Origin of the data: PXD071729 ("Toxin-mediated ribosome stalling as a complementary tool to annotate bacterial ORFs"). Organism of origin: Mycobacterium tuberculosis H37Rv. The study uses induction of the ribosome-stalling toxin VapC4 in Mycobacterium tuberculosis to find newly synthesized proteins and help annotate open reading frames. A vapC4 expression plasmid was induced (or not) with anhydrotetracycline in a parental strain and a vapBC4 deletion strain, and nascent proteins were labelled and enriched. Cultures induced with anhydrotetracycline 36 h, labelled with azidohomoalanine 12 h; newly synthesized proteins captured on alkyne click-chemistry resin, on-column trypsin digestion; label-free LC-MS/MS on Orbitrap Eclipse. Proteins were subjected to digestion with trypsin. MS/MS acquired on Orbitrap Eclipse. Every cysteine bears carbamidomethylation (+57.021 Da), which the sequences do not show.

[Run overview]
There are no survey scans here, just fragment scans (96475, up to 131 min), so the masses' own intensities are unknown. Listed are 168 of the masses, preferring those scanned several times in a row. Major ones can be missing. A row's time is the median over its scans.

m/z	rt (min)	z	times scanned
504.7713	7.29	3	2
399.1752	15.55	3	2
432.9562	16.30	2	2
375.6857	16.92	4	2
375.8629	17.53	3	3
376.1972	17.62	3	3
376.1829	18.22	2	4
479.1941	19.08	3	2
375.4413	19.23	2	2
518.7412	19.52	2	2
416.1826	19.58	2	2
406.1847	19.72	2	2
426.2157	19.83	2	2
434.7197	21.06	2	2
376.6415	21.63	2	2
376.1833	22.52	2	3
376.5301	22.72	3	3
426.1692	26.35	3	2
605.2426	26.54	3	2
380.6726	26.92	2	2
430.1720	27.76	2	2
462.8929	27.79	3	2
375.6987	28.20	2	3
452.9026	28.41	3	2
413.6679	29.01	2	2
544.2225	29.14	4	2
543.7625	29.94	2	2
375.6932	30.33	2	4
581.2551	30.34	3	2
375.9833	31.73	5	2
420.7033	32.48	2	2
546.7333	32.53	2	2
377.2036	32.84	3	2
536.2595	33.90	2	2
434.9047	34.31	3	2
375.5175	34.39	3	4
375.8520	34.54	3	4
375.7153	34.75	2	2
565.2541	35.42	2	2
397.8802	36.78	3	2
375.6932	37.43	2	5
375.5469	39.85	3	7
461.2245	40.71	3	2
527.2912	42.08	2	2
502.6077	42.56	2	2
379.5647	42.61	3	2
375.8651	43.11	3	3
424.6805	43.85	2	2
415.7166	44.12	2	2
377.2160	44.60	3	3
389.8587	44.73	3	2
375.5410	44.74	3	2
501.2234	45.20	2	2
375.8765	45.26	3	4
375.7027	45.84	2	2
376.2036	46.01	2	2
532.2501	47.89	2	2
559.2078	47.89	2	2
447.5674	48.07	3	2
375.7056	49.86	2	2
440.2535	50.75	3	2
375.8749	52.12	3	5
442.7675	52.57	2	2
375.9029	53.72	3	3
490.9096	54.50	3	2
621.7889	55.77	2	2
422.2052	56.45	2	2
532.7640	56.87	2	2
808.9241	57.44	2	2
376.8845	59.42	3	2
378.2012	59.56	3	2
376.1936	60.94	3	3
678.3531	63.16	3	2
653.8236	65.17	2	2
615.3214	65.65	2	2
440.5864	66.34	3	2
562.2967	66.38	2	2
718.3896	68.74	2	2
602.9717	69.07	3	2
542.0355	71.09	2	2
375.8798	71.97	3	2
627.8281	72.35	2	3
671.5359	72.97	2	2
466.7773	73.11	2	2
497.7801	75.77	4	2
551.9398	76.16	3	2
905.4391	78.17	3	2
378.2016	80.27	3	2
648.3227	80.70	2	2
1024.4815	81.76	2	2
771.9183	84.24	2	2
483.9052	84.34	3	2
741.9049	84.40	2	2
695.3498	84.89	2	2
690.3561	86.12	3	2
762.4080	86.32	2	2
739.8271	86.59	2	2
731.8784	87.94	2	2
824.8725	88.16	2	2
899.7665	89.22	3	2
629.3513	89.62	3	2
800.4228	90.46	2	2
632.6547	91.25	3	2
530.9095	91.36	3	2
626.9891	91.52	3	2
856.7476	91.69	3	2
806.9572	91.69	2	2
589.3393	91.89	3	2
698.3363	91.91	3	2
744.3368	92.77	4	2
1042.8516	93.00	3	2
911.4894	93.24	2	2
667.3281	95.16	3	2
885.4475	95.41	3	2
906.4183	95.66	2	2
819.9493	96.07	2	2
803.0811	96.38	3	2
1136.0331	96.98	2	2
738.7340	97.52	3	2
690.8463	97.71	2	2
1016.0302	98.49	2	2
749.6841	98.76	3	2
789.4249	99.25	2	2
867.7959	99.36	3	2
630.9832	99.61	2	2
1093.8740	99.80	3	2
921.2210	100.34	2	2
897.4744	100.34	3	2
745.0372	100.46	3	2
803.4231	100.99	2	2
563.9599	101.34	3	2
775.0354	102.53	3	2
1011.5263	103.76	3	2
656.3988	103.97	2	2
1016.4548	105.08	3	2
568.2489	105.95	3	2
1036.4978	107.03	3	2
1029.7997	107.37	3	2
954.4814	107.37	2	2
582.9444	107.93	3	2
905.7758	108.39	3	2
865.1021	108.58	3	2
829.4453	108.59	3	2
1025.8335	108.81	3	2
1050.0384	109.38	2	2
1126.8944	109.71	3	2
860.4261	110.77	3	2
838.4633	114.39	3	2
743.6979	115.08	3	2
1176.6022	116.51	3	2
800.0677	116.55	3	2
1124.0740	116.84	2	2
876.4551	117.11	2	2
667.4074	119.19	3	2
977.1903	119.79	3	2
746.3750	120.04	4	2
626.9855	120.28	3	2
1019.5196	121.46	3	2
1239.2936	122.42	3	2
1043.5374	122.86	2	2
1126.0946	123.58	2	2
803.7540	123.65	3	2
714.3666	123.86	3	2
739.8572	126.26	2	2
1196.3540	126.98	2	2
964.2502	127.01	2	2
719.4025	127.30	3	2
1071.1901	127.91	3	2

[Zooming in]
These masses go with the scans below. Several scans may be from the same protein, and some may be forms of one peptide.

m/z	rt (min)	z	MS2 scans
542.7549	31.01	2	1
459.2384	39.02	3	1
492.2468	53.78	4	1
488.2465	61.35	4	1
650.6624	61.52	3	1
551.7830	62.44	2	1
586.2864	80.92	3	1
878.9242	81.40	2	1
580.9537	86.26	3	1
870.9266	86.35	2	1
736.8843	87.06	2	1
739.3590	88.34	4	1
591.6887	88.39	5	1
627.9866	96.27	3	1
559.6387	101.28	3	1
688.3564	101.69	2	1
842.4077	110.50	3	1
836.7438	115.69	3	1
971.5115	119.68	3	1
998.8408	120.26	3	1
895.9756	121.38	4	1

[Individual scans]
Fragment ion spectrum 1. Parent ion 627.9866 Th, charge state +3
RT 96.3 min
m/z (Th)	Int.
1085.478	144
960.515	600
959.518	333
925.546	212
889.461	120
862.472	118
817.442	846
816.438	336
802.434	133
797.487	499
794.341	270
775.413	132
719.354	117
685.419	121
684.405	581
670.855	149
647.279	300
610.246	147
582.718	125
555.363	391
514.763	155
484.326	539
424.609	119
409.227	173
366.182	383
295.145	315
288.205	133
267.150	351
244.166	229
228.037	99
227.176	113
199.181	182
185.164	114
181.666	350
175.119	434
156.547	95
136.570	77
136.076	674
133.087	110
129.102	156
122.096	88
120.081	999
Peak annotations: 175.119 y1 +R, 288.205 y2 +L, 484.326 y4 +PV, 555.363 y5 +A, 684.405 y6 +E, 797.487 y7 +L, 925.546 y8 +Q, 647.279 b5, 794.341 b6 +F, 1085.478 b8 +YQ, 120.081 immonium F, 136.076 immonium Y
Leading candidate: IQEEM(+15.99)FYQLEAPVLR - 99%
From: 3-methyl-2-oxobutanoate dehydrogenase subunit beta (bkdB, P9WIS1)

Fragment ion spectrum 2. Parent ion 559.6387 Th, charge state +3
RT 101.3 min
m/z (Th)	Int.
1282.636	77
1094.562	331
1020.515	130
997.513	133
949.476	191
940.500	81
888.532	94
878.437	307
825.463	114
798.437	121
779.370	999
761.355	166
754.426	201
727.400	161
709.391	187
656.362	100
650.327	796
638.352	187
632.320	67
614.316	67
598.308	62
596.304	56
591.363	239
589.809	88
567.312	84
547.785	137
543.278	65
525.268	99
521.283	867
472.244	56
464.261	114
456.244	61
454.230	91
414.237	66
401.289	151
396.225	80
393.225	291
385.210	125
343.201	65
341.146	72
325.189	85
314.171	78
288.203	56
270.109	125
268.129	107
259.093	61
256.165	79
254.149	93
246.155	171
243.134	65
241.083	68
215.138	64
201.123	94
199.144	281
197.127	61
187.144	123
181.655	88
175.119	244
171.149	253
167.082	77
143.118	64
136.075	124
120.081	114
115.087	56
Peak annotations: 175.119 y1 +R, 288.203 y2 +L, 401.289 y3 +L, 591.363 y4 +W(+3.99), 754.426 y5 +Y, 825.463 y6 +A, 940.500 y7 +D, 997.513 y8 +G, 1094.562 y9 +P, 547.785 y9(2+), 598.308 y10(2+) +T, 1282.636 y11 +S, 199.144 b2 +VV, 171.149 a2, 270.109 internal PGD, 341.146 internal PGDA, 385.210 internal VPST, 136.075 immonium Y
Leading candidate: VVVPSTPGDAYW(+3.99)LLR - 90%
From: 3-methyl-2-oxobutanoate dehydrogenase subunit beta (bkdB, P9WIS1)

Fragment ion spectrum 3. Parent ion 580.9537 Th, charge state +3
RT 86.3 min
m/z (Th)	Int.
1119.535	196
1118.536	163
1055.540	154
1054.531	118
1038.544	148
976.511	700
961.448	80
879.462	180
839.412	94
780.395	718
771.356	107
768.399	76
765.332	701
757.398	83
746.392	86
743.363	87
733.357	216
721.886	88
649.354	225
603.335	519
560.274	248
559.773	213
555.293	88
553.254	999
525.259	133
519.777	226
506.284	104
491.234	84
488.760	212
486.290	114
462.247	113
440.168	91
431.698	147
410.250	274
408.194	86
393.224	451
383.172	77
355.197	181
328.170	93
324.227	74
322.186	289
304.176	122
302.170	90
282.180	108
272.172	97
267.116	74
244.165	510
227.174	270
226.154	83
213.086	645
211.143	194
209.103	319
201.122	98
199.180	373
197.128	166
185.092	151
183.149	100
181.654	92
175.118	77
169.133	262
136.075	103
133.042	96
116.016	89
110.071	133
Peak annotations: 244.165 y2 +PK, 486.290 y4 +LE, 649.354 y5 +Y, 780.395 y6 +M, 879.462 y7 +V, 976.511 y8 +P, 488.760 y8(2+), 209.103 b2 +HA, 322.186 b3 +I, 393.224 b4 +A, 553.254 b5 +C, 765.332 b7 +PD, 383.172 b7(2+), 431.698 b8(2+) +P, 961.448 b9 +V, 226.154 y2-18, 355.197 y3-18, 304.176 b3-18, 525.259 a5, 169.133 internal PV-28, 185.092 internal PD-28, 197.128 internal PV, 213.086 internal PD, 328.170 internal PVM, 408.194 internal MYL, 491.234 internal PVMY, 733.357 internal PVMYLE, 110.071 immonium H, 133.042 immonium C(cam), 136.075 immonium Y
Leading candidate: HAIACPDPVMYLEPK - 99%
From: 3-methyl-2-oxobutanoate dehydrogenase subunit beta (bkdB, P9WIS1)

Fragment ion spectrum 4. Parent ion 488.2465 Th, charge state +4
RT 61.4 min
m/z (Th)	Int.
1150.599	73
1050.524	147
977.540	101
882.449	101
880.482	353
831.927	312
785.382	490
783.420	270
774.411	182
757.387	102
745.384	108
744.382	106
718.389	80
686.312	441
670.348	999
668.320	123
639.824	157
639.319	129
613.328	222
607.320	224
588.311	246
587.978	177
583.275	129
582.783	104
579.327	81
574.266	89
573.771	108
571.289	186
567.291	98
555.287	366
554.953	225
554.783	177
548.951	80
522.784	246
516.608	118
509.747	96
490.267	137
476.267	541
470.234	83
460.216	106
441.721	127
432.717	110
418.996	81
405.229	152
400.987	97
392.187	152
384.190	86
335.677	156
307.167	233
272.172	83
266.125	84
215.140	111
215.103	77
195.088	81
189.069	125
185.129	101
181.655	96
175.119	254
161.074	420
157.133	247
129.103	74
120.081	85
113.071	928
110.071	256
Peak annotations: 175.119 y1 +R, 405.229 y3 +MV, 476.267 y4 +A, 613.328 y5 +H, 307.167 y5(2+), 670.348 y6 +G, 335.677 y6(2+), 880.482 y8 +PI, 977.540 y9 +P, 774.411 y14(2+), 516.608 y14(3+), 831.927 y15(2+) +D, 554.953 y15(3+), 587.978 y16(3+) +V, 189.069 b2 +GM, 161.074 a2, 195.088 internal GH, 215.103 internal VD, 266.125 internal GHA, 460.216 internal DTSR, 470.234 internal SRPE, 110.071 immonium H, 555.287 y15(3+) 13C, 588.311 y16(3+) 13C
Leading candidate: GMVDTSRPEPPIGHAMVR - 99%
From: 3-methyl-2-oxobutanoate dehydrogenase subunit beta (bkdB, P9WIS1)

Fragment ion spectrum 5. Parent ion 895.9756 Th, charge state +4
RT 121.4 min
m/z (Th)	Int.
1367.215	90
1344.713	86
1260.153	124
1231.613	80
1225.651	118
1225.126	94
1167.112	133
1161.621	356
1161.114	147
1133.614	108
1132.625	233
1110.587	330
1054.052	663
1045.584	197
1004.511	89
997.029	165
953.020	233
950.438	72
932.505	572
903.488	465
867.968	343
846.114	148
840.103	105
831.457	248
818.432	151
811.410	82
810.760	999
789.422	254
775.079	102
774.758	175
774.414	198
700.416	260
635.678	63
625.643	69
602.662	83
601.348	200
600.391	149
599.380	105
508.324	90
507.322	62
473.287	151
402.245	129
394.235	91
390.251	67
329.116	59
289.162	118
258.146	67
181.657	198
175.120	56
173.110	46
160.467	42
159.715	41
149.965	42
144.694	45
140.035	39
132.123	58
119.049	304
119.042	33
Peak annotations: 175.120 y1 +R, 289.162 y2 +N, 402.245 y3 +I, 473.287 y4 +A, 601.348 y5 +Q, 700.416 y6 +V, 831.457 y7 +M, 932.505 y8 +T, 1045.584 y9 +L, 1132.625 y10 +S, 818.432 b15(2+), 867.968 b16(2+) +V, 903.488 b17(2+) +A, 602.662 b17(3+), 953.020 b18(2+) +V, 635.678 b18(3+), 1054.052 b20(2+) +SD, 1110.587 b21(2+) +I, 1161.114 b22(2+) +T, 774.414 b22(3+), 846.114 b24(3+) +QS, 1344.713 y12-17, 1260.153 b24-17(2+), 1367.215 b26-17(2+), 258.146 internal AVS, 1161.621 b22(2+) 13C
Leading candidate: TQIADRPARPDETLAVAVSDITQSLTMVQAINR - 99%
From: 3-methyl-2-oxobutanoate dehydrogenase subunit beta (bkdB, P9WIS1)

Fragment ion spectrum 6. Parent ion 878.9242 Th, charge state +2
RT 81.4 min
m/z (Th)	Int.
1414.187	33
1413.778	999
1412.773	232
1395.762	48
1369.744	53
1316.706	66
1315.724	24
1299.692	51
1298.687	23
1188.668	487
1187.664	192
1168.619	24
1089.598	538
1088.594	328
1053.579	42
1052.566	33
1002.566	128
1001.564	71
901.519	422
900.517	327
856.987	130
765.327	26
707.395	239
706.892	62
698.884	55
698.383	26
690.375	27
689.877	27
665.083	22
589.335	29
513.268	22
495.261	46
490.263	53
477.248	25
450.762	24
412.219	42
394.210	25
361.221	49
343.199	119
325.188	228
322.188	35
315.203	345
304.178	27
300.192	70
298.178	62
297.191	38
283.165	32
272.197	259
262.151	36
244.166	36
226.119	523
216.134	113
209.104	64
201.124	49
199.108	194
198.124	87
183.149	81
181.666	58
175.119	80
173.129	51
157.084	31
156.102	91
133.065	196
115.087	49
Relative to scan 3, the neutral mass is about 15.99 Da heavier. Recurring here: that scan's b2, b3, b7 and y2.
Peak annotations: 244.166 y2 +PK, 209.104 b2 +HA, 322.188 b3 +I, 765.327 b7, 304.178 b3-18
Leading candidate: HAIACPDPVM(+15.99)YLEPK - 90%
From: 3-methyl-2-oxobutanoate dehydrogenase subunit beta (bkdB, P9WIS1)

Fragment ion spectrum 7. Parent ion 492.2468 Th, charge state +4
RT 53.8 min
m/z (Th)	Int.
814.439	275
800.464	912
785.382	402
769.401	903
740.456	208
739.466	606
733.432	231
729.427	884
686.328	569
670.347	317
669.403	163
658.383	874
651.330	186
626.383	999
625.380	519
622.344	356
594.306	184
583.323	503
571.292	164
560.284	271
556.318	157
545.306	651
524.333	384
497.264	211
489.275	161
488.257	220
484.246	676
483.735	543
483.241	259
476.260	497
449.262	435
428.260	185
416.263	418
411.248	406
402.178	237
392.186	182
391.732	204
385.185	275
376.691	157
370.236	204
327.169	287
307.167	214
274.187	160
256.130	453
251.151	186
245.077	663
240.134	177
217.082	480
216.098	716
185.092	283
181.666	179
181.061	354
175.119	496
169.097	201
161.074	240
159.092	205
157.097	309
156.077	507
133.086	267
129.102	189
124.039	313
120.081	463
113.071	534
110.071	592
Compared with scan 4, the neutral mass is about 16.00 Da heavier. Shared peaks include that scan's y1, y4, y5(2+) and y6.
Peak annotations: 175.119 y1 +R, 274.187 y2 +V, 476.260 y4 +AM, 307.167 y5(2+) +H, 670.347 y6 +G, 489.275 y9(2+) +PPI, 327.169 y6-17(2+), 240.134 b3-64, 110.071 immonium H
Leading candidate: GM(+15.99)VDTSRPEPPIGHAMVR - 90%
From: 3-methyl-2-oxobutanoate dehydrogenase subunit beta (bkdB, P9WIS1)

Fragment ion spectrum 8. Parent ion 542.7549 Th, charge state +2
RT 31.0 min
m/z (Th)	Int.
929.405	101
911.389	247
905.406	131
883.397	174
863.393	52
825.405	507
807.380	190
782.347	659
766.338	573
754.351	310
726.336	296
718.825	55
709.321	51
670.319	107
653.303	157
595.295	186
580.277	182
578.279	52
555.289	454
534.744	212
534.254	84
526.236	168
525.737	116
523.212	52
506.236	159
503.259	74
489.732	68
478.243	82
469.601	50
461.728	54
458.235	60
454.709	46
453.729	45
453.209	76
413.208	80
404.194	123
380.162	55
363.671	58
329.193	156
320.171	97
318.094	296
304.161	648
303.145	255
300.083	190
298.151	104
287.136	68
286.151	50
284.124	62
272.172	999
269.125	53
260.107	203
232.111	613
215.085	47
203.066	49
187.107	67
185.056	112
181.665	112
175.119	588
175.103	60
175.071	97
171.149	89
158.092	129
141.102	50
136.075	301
Peak annotations: 175.119 y1 +R, 272.172 y2 +P, 329.193 y3 +G, 458.235 y4 +E, 595.295 y5 +H, 298.151 y5(2+), 726.336 y6 +M, 363.671 y6(2+), 825.405 y7 +V, 413.208 y7(2+), 260.107 b2 +CV, 158.092 y1-17, 232.111 a2, 284.124 internal EGP
Leading candidate: CVVMHEGPR - 99%
From: 3-methyl-2-oxobutanoate dehydrogenase subunit beta (bkdB, P9WIS1)
Probable co-eluting peptide: YRGEFEER (2+), giving 304.161 y2, 320.171 b2, 506.236 b4, 580.277 y4, 653.303 b5, 766.338 y6, 782.347 b6, 911.389 b7

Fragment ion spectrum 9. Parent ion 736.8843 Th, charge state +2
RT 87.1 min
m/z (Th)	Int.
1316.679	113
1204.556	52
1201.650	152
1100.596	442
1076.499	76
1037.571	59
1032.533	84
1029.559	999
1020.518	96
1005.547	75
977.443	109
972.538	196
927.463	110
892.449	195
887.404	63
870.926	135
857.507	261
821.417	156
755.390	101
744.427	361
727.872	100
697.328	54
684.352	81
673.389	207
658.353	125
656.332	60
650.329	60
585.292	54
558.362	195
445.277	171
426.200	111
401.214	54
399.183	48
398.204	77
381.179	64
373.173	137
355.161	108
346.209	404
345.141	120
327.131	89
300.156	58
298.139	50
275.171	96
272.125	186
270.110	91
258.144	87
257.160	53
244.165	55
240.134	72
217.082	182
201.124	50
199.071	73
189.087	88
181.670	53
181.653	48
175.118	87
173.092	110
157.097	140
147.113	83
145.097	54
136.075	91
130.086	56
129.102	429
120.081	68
Peak annotations: 147.113 y1 +K, 275.171 y2 +Q, 346.209 y3 +A, 445.277 y4 +V, 558.362 y5 +L, 673.389 y6 +D, 744.427 y7 +A, 857.507 y8 +L, 972.538 y9 +D, 1029.559 y10 +G, 1100.596 y11 +A, 1201.650 y12 +T, 1316.679 y13 +D, 157.097 b2 +GV, 272.125 b3 +D, 373.173 b4 +T, 130.086 y1-17, 257.160 y2-18, 258.144 y2-17, 650.329 y13-17(2+), 355.161 b4-18, 426.200 b5-18, 129.102 a2, 727.872 precursor-18(2+), 145.097 internal TA-28, 173.092 internal TA, 189.087 internal DT-28, 199.071 internal DT-18, 217.082 internal DT, 300.156 internal DLA, 345.141 internal DTAG
Leading candidate: GVDTAGDLADLVAQK - 99%
From: Putative envelope-preserving system protein Rv2743c (Rv2743c, I6YA50)
Probable co-eluting peptide: TPERDGYSAVQLAYGEISPR (3+), giving 175.118 y1, 658.353 y6, 821.417 y7, 892.449 y8, 1076.499 b10, 1204.556 b11

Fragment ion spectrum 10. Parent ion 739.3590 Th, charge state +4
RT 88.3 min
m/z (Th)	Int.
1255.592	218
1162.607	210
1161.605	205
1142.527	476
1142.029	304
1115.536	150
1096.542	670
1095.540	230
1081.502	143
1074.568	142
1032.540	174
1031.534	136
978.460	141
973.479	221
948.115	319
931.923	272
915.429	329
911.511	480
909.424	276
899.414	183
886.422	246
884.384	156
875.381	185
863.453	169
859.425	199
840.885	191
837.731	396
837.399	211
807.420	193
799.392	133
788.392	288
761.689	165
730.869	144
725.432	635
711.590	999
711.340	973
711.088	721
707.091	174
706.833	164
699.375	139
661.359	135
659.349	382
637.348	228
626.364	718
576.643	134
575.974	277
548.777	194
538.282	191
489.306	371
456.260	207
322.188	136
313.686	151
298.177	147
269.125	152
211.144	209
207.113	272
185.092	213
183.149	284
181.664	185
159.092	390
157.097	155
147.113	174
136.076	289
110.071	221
Peak annotations: 147.113 y1 +K, 489.306 y5, 626.364 y6 +H, 313.686 y6(2+), 725.432 y7 +V, 911.511 y8 +W, 456.260 y8(2+), 1074.568 y9 +Y, 1161.605 y10 +S, 909.424 y16(2+), 1142.029 y21(2+), 761.689 y21(3+), 1255.592 y24(2+) +GGI, 837.399 y24(3+), 886.422 y25(3+) +F, 915.429 y26(3+) +S, 711.088 y27(4+) +P, 211.144 b2 +IP, 298.177 b3 +S, 730.869 y13-18(2+), 931.923 b19-18(2+), 183.149 a2, 157.097 internal PS-28, 185.092 internal PS, 110.071 immonium H, 136.076 immonium Y, 159.092 immonium W, 711.340 y27(4+) 13C, 711.590 y27(4+) 13C2, 837.731 y24(3+) 13C, 1142.527 y21(2+) 13C, 1162.607 y10 13C
Leading candidate: IPSFGGIGAAEHHSDSTESYWVHTAGLK - 99%
From: 3-methyl-2-oxobutanoate dehydrogenase subunit beta (bkdB, P9WIS1)

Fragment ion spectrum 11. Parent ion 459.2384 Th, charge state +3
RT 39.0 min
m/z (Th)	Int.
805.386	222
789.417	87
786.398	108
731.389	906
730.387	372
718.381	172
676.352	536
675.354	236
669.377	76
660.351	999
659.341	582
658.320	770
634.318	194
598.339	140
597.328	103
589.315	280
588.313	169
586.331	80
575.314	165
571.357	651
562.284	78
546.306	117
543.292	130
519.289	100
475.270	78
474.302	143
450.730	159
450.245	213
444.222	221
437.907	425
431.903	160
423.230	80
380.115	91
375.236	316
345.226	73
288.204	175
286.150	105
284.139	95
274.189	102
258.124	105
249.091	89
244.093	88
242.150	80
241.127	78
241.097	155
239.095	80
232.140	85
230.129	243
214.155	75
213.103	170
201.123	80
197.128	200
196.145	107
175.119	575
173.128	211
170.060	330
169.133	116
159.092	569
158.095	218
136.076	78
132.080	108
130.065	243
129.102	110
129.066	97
Peak annotations: 175.119 y1 +R, 274.189 y2 +V, 375.236 y3 +T, 474.302 y4 +V, 571.357 y5 +P, 718.381 y6 +M(+15.99), 158.095 b3(2+) +TRG, 444.222 b4 +E, 543.292 b5 +V, 658.320 b6 +D, 241.127 b2-17, 437.907 precursor-64(3+)
Leading candidate: TRGEVDM(+15.99)PVTVR - 99%
From: 3-methyl-2-oxobutanoate dehydrogenase subunit beta (bkdB, P9WIS1)

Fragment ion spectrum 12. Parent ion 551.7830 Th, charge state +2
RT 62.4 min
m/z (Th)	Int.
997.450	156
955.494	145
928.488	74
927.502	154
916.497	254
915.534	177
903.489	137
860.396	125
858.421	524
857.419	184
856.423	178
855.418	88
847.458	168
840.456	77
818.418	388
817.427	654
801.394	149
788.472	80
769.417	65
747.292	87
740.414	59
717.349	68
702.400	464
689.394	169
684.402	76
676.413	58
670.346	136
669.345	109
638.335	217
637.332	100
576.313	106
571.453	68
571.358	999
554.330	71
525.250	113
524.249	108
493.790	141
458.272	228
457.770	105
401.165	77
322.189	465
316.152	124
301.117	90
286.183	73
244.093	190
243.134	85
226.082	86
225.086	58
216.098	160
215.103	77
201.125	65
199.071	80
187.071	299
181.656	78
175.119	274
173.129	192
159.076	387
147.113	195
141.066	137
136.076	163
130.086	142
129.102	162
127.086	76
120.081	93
Peak annotations: 175.119 y1 +R, 571.358 y5, 286.183 y5(2+), 702.400 y6 +M, 817.427 y7 +D, 916.497 y8 +V, 187.071 b2 +GE, 401.165 b4 +VD, 554.330 y5-17, 159.076 a2
Leading candidate: GEVDMPVTVR - 99%
From: 3-methyl-2-oxobutanoate dehydrogenase subunit beta (bkdB, P9WIS1)
Probable co-eluting peptide: NEGYISDFR (2+), giving 244.093 b2, 301.117 b3, 322.189 y2, 524.249 y4, 637.332 y5, 857.419 y7

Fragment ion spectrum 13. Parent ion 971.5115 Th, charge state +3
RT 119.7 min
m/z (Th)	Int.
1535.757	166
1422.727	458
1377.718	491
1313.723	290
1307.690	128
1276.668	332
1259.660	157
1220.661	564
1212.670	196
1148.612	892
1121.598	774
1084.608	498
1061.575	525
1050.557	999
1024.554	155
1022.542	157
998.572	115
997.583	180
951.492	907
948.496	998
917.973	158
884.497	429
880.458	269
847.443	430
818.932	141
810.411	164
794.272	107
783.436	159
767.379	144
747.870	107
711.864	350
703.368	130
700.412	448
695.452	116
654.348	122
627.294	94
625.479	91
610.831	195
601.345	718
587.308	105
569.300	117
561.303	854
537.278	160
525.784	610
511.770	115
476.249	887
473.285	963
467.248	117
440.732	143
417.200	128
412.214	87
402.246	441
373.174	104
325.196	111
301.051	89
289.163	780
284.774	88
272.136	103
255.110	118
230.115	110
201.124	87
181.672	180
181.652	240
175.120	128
Against scan 5, the neutral mass is about 668.36 Da lighter. Shared peaks include scan 5's y1, y2, y3, y4, y5 and y6.
Peak annotations: 175.120 y1 +R, 289.163 y2 +N, 402.246 y3 +I, 473.285 y4 +A, 601.345 y5 +Q, 700.412 y6 +V, 847.443 y7 +M(+15.99), 948.496 y8 +T, 1061.575 y9 +L, 1148.612 y10 +S, 1276.668 y11 +Q, 1377.718 y12 +T, 325.196 b3 +PAR, 537.278 b5 +PD, 767.379 b7 +ET, 880.458 b8 +L, 440.732 b8(2+), 951.492 b9 +A, 476.249 b9(2+), 1050.557 b10 +V, 525.784 b10(2+), 1121.598 b11 +A, 561.303 b11(2+), 1220.661 b12 +V, 610.831 b12(2+), 1307.690 b13 +S, 654.348 b13(2+), 1422.727 b14 +D, 711.864 b14(2+), 818.932 b16(2+) +IT, 272.136 y2-17, 884.497 y8-64, 997.583 y9-64, 1084.608 y10-64, 1212.670 y11-64, 1259.660 y11-17, 1313.723 y12-64, 467.248 b9-18(2+), 810.411 b16-17(2+), 917.973 b18-17(2+), 201.124 internal SL, 230.115 internal TQ, 373.174 internal AVSD, 417.200 internal SDIT
Leading candidate: PARPDETLAVAVSDITQSLTM(+15.99)VQAINR - 99%
From: 3-methyl-2-oxobutanoate dehydrogenase subunit beta (bkdB, P9WIS1)

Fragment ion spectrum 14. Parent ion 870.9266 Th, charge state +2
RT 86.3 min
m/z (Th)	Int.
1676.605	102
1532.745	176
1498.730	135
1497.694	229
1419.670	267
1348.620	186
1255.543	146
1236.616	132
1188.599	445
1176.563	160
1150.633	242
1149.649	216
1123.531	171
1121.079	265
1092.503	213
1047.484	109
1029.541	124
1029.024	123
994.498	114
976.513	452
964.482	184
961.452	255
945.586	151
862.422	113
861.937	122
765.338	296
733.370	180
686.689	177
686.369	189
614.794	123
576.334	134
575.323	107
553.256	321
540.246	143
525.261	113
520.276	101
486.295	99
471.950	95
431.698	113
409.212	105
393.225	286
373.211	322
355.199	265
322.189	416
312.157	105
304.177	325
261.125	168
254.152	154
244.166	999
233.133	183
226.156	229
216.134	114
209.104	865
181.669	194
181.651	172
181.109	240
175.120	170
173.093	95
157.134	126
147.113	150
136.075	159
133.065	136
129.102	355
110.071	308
The same neutral mass as scan 3, at another charge and at about the same time. Shared peaks include scan 3's b4, b5, b7, b8(2+), b9, y2, y4 and y8.
Peak annotations: 147.113 y1 +K, 244.166 y2 +P, 373.211 y3 +E, 486.295 y4 +L, 976.513 y8, 1188.599 y10 +PD, 1348.620 y11 +C, 1419.670 y12 +A, 1532.745 y13 +I, 209.104 b2 +HA, 322.189 b3 +I, 393.225 b4 +A, 553.256 b5 +C, 765.338 b7 +PD, 431.698 b8(2+) +P, 961.452 b9 +V, 1092.503 b10 +M, 1255.543 b11 +Y, 1497.694 b13 +LE, 129.102 y1-18, 226.156 y2-18, 355.199 y3-18, 304.177 b3-18, 181.109 a2, 525.261 a5, 861.937 precursor-18(2+), 862.422 precursor-17(2+), 312.157 internal DPV, 540.246 internal PDPVM, 110.071 immonium H, 136.075 immonium Y
Leading candidate: HAIACPDPVMYLEPK - 99%
From: 3-methyl-2-oxobutanoate dehydrogenase subunit beta (bkdB, P9WIS1)

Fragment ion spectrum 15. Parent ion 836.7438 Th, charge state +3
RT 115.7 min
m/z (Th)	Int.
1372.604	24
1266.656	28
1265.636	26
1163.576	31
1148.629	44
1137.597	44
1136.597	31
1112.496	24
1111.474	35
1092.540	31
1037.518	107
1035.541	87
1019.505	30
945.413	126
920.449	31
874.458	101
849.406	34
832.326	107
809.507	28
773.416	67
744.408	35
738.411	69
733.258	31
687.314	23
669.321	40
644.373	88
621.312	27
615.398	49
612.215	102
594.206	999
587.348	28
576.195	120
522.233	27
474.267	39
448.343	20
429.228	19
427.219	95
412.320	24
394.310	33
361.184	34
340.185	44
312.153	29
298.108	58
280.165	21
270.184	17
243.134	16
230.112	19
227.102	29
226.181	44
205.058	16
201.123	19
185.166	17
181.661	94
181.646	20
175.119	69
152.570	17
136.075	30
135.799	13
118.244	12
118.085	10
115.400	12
Peak annotations: 175.119 y1 +R, 522.233 y4 +SME, 621.312 y5 +V, 849.406 y7 +EV, 920.449 y8 +A, 1092.540 y10 +TA, 1163.576 y11 +A, 312.153 b3-18, 201.123 a2
Leading candidate: DLTAAANQTSAAMVATAAEVVSMER - 90%
From: Putative envelope-preserving system protein Rv2743c (Rv2743c, I6YA50)
Probable co-eluting peptide: DYAHDMVLPSLEVYTEGLLADR (3+), giving 361.184 y3, 474.267 y4, 587.348 y5, 644.373 y6, 733.258 b6, 773.416 y7, 832.326 b7, 874.458 y8, 945.413 b8, 1037.518 y9, 1136.597 y10, 1265.636 y11

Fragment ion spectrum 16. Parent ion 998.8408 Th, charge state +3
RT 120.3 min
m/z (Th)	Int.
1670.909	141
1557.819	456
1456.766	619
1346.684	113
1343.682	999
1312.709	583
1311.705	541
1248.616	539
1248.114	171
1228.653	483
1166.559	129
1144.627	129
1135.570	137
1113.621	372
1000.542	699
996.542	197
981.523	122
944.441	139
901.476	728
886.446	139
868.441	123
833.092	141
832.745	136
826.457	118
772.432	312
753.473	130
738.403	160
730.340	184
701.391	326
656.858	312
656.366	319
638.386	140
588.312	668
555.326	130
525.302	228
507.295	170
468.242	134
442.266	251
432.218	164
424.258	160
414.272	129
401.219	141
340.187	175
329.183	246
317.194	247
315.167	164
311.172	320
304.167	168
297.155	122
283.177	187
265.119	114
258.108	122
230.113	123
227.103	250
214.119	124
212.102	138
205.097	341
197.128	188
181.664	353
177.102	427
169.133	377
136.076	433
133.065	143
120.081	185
Peak annotations: 555.326 y5, 753.473 y7 +VV, 996.542 y9 +DQ, 1311.705 y12 +PAF, 656.366 y12(2+), 1248.114 y22(2+), 205.097 b2 +GF, 304.167 b3 +V, 401.219 b4 +P, 1456.766 y13-18, 177.102 a2, 340.187 internal PEI, 730.340 internal PEIQFD, 120.081 immonium F, 136.076 immonium Y, 1312.709 y12 13C
Leading candidate: GFVPVPEIQFDGFSYPAFDQVVSHLAK - 90%
From: 3-methyl-2-oxobutanoate dehydrogenase subunit beta (bkdB, P9WIS1)

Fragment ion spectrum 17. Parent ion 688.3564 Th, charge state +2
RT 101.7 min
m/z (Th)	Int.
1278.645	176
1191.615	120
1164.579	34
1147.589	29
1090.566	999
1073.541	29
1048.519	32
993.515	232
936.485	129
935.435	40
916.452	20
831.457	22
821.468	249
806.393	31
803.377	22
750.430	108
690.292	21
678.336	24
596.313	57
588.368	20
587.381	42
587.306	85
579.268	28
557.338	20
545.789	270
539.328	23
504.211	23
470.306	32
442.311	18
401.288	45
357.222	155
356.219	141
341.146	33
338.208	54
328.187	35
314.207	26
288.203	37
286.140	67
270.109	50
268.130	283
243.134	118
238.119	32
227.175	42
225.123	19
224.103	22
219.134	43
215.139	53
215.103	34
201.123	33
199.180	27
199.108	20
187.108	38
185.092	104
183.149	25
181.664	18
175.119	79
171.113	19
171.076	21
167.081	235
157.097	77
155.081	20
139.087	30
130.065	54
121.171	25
Relative to scan 2, this peptide measures about 301.20 Da lighter. The peaks in common include that scan's y1, y2 and y3.
Peak annotations: 175.119 y1 +R, 288.203 y2 +L, 401.288 y3 +L, 750.430 y5 +YW, 821.468 y6 +A, 993.515 y8 +GD, 1090.566 y9 +P, 545.789 y9(2+), 1191.615 y10 +T, 596.313 y10(2+), 1278.645 y11 +S, 185.092 b2 +PS, 286.140 b3 +T, 1073.541 y9-17, 587.306 y10-18(2+), 167.081 b2-18, 268.130 b3-18, 157.097 a2, 155.081 internal PG, 171.113 internal TP-28, 199.108 internal TP, 199.180 internal LL-28, 227.175 internal LL, 270.109 internal PGD, 341.146 internal PGDA, 504.211 internal PGDAY, 690.292 internal PGDAYW
Leading candidate: PSTPGDAYWLLR - 99%
From: 3-methyl-2-oxobutanoate dehydrogenase subunit beta (bkdB, P9WIS1)

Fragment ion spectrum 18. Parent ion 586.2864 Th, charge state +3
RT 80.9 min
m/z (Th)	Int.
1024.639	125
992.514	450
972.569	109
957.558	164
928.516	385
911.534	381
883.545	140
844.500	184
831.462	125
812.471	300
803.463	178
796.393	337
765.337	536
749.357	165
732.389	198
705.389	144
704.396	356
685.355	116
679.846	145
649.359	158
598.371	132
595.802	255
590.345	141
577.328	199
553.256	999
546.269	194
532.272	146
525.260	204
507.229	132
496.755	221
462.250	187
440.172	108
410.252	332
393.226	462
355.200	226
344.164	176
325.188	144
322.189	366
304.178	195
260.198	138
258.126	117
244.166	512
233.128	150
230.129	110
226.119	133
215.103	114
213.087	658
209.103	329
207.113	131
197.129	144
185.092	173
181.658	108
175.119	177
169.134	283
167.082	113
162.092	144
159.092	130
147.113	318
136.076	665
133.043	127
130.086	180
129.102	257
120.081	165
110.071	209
The same neutral mass as scan 6, in a different charge state and at about the same time. Recurring here: scan 6's b2, b3, b7 and y2.
Peak annotations: 147.113 y1 +K, 244.166 y2 +P, 649.359 y5 +YLE, 796.393 y6 +M(+15.99), 992.514 y8 +PV, 496.755 y8(2+), 209.103 b2 +HA, 322.189 b3 +I, 393.226 b4 +A, 553.256 b5 +C, 765.337 b7 +PD, 129.102 y1-18, 130.086 y1-17, 355.200 y3-18, 732.389 y6-64, 831.462 y7-64, 928.516 y8-64, 304.178 b3-18, 525.260 a5, 169.134 internal PV-28, 185.092 internal PD-28, 197.129 internal PV, 213.087 internal PD, 344.164 internal PVM(+15.99), 507.229 internal PVM(+15.99)Y, 749.357 internal PVM(+15.99)YLE, 110.071 immonium H, 133.043 immonium C(cam), 136.076 immonium Y
Leading candidate: HAIACPDPVM(+15.99)YLEPK - 99%
From: 3-methyl-2-oxobutanoate dehydrogenase subunit beta (bkdB, P9WIS1)

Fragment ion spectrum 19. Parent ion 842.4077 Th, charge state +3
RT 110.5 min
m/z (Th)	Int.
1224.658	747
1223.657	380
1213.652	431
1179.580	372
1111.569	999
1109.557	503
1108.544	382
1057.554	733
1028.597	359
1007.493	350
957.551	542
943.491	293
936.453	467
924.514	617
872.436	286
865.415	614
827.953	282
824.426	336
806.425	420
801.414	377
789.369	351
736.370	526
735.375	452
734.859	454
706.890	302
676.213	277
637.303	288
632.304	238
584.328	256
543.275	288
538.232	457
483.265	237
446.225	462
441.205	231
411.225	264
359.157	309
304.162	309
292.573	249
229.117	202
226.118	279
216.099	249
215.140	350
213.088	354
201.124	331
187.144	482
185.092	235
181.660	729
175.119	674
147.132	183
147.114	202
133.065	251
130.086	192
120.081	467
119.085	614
Peak annotations: 175.119 y1 +R, 304.162 y2 +E, 538.232 y4 +SM(+15.99), 637.303 y5 +V, 736.370 y6 +V, 865.415 y7 +E, 936.453 y8 +A, 1007.493 y9 +A, 1108.544 y10 +T, 1179.580 y11 +A, 229.117 b2 +DL, 543.275 b6, 801.414 y7-64, 943.491 y9-64, 201.124 a2, 1109.557 y10 13C
Leading candidate: DLTAAANQTSAAMVATAAEVVSM(+15.99)ER via the M+1 peak - 99%
From: Putative envelope-preserving system protein Rv2743c (Rv2743c, I6YA50)

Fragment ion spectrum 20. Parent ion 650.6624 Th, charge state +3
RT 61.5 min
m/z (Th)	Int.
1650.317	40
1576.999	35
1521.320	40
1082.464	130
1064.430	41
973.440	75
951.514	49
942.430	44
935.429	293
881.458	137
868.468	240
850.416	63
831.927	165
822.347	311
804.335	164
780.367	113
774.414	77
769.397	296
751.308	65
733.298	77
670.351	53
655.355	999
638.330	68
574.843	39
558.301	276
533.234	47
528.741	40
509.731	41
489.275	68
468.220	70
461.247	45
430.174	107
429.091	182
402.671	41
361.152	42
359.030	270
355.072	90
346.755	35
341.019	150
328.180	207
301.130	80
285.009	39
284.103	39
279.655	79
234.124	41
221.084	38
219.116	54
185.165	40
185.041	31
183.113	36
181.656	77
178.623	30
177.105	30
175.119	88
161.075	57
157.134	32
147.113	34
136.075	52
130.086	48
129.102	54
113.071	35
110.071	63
The same neutral mass as scan 4, in a different charge state and at about the same time. Shared peaks include scan 4's y1, y6, y14(2+) and y15(2+).
Peak annotations: 175.119 y1 +R, 670.351 y6, 489.275 y9(2+) +PPI, 774.414 y14(2+), 831.927 y15(2+) +D, 881.458 y16(2+) +V, 973.440 b9, 161.075 a2, 110.071 immonium H
Leading candidate: GMVDTSRPEPPIGHAMVR - 90%
From: 3-methyl-2-oxobutanoate dehydrogenase subunit beta (bkdB, P9WIS1)
Probable co-eluting peptide: YHEYGTAIM(+15.99)VNPPGTQR (3+), giving 301.130 b2, 430.174 b3, 461.247 y4, 558.301 y5, 655.355 y6, 751.308 b6, 769.397 y7, 822.347 b7, 868.468 y8, 935.429 b8, 1082.464 b9

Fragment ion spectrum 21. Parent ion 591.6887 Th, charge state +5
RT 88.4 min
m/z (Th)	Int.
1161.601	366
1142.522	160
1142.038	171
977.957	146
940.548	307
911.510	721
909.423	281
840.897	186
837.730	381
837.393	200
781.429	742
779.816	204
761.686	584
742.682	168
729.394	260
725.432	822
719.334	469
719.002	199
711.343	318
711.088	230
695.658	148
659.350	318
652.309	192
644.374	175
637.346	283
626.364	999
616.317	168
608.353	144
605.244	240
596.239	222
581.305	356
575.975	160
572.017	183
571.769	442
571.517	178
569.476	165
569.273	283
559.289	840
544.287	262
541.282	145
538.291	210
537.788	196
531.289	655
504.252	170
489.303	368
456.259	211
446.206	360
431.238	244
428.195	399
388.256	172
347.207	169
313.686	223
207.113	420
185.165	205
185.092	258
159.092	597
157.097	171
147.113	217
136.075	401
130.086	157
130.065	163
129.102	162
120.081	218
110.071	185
Same neutral mass as scan 10, at another charge and at about the same time. Recurring here: scan 10's y7, y8, y8(2+), y10, y16(2+), y21(2+), y21(3+) and y24(3+).
Peak annotations: 147.113 y1 +K, 388.256 y4 +AGL, 489.303 y5 +T, 626.364 y6 +H, 313.686 y6(2+), 725.432 y7 +V, 911.510 y8 +W, 456.259 y8(2+), 537.788 y9(2+) +Y, 1161.601 y10 +S, 581.305 y10(2+), 840.897 y15(2+), 909.423 y16(2+) +H, 977.957 y17(2+) +H, 652.309 y17(3+), 719.002 y19(3+) +AE, 742.682 y20(3+) +A, 1142.038 y21(2+) +G, 761.686 y21(3+), 837.393 y24(3+) +GGI, 559.289 b6, 729.394 b8 +IG, 129.102 y1-18, 130.086 y1-17, 608.353 y6-18, 541.282 b6-18, 157.097 internal PS-28, 185.092 internal PS, 446.206 internal PSFGG, 110.071 immonium H, 120.081 immonium F, 136.075 immonium Y, 159.092 immonium W, 538.291 y9(2+) 13C, 719.334 y19(3+) 13C, 837.730 y24(3+) 13C
Leading candidate: IPSFGGIGAAEHHSDSTESYWVHTAGLK - 99%
From: 3-methyl-2-oxobutanoate dehydrogenase subunit beta (bkdB, P9WIS1)

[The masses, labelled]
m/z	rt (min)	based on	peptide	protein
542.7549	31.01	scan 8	CVVMHEGPR	bkdB
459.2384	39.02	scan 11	TRGEVDM(+15.99)PVTVR	bkdB
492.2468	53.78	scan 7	GM(+15.99)VDTSRPEPPIGHAMVR	bkdB
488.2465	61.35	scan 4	GMVDTSRPEPPIGHAMVR	bkdB
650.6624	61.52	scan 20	GMVDTSRPEPPIGHAMVR	bkdB
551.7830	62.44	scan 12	GEVDMPVTVR	bkdB
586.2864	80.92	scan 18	HAIACPDPVM(+15.99)YLEPK	bkdB
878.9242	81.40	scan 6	HAIACPDPVM(+15.99)YLEPK	bkdB
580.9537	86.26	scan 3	HAIACPDPVMYLEPK	bkdB
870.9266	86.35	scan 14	HAIACPDPVMYLEPK	bkdB
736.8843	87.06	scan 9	GVDTAGDLADLVAQK	Rv2743c
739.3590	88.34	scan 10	IPSFGGIGAAEHHSDSTESYWVHTAGLK	bkdB
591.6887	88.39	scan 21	IPSFGGIGAAEHHSDSTESYWVHTAGLK	bkdB
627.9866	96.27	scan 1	IQEEM(+15.99)FYQLEAPVLR	bkdB
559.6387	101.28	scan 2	VVVPSTPGDAYW(+3.99)LLR	bkdB
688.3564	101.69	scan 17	PSTPGDAYWLLR	bkdB
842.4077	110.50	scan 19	DLTAAANQTSAAMVATAAEVVSM(+15.99)ER via the M+1 peak	Rv2743c
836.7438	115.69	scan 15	DLTAAANQTSAAMVATAAEVVSMER	Rv2743c
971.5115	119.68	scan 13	PARPDETLAVAVSDITQSLTM(+15.99)VQAINR	bkdB
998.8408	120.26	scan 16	GFVPVPEIQFDGFSYPAFDQVVSHLAK	bkdB
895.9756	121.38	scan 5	TQIADRPARPDETLAVAVSDITQSLTMVQAINR	bkdB

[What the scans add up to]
- Scans 1, 2, 3, 4, 5, 6, 7, 8, 10, 11, 12, 13, 14, 16, 17, 18, 20 and 21: 12 peptides of 3-methyl-2-oxobutanoate dehydrogenase subunit beta (bkdB, P9WIS1). These scans cover residues 2-34, 96-122, 127-196, 203-220, 279-287 and 299-313 of its 348 residues.
- Scans 9, 15 and 19: 2 peptides of Putative envelope-preserving system protein Rv2743c (Rv2743c, I6YA50). These scans cover residues 18-32 and 162-186 of its 270 residues.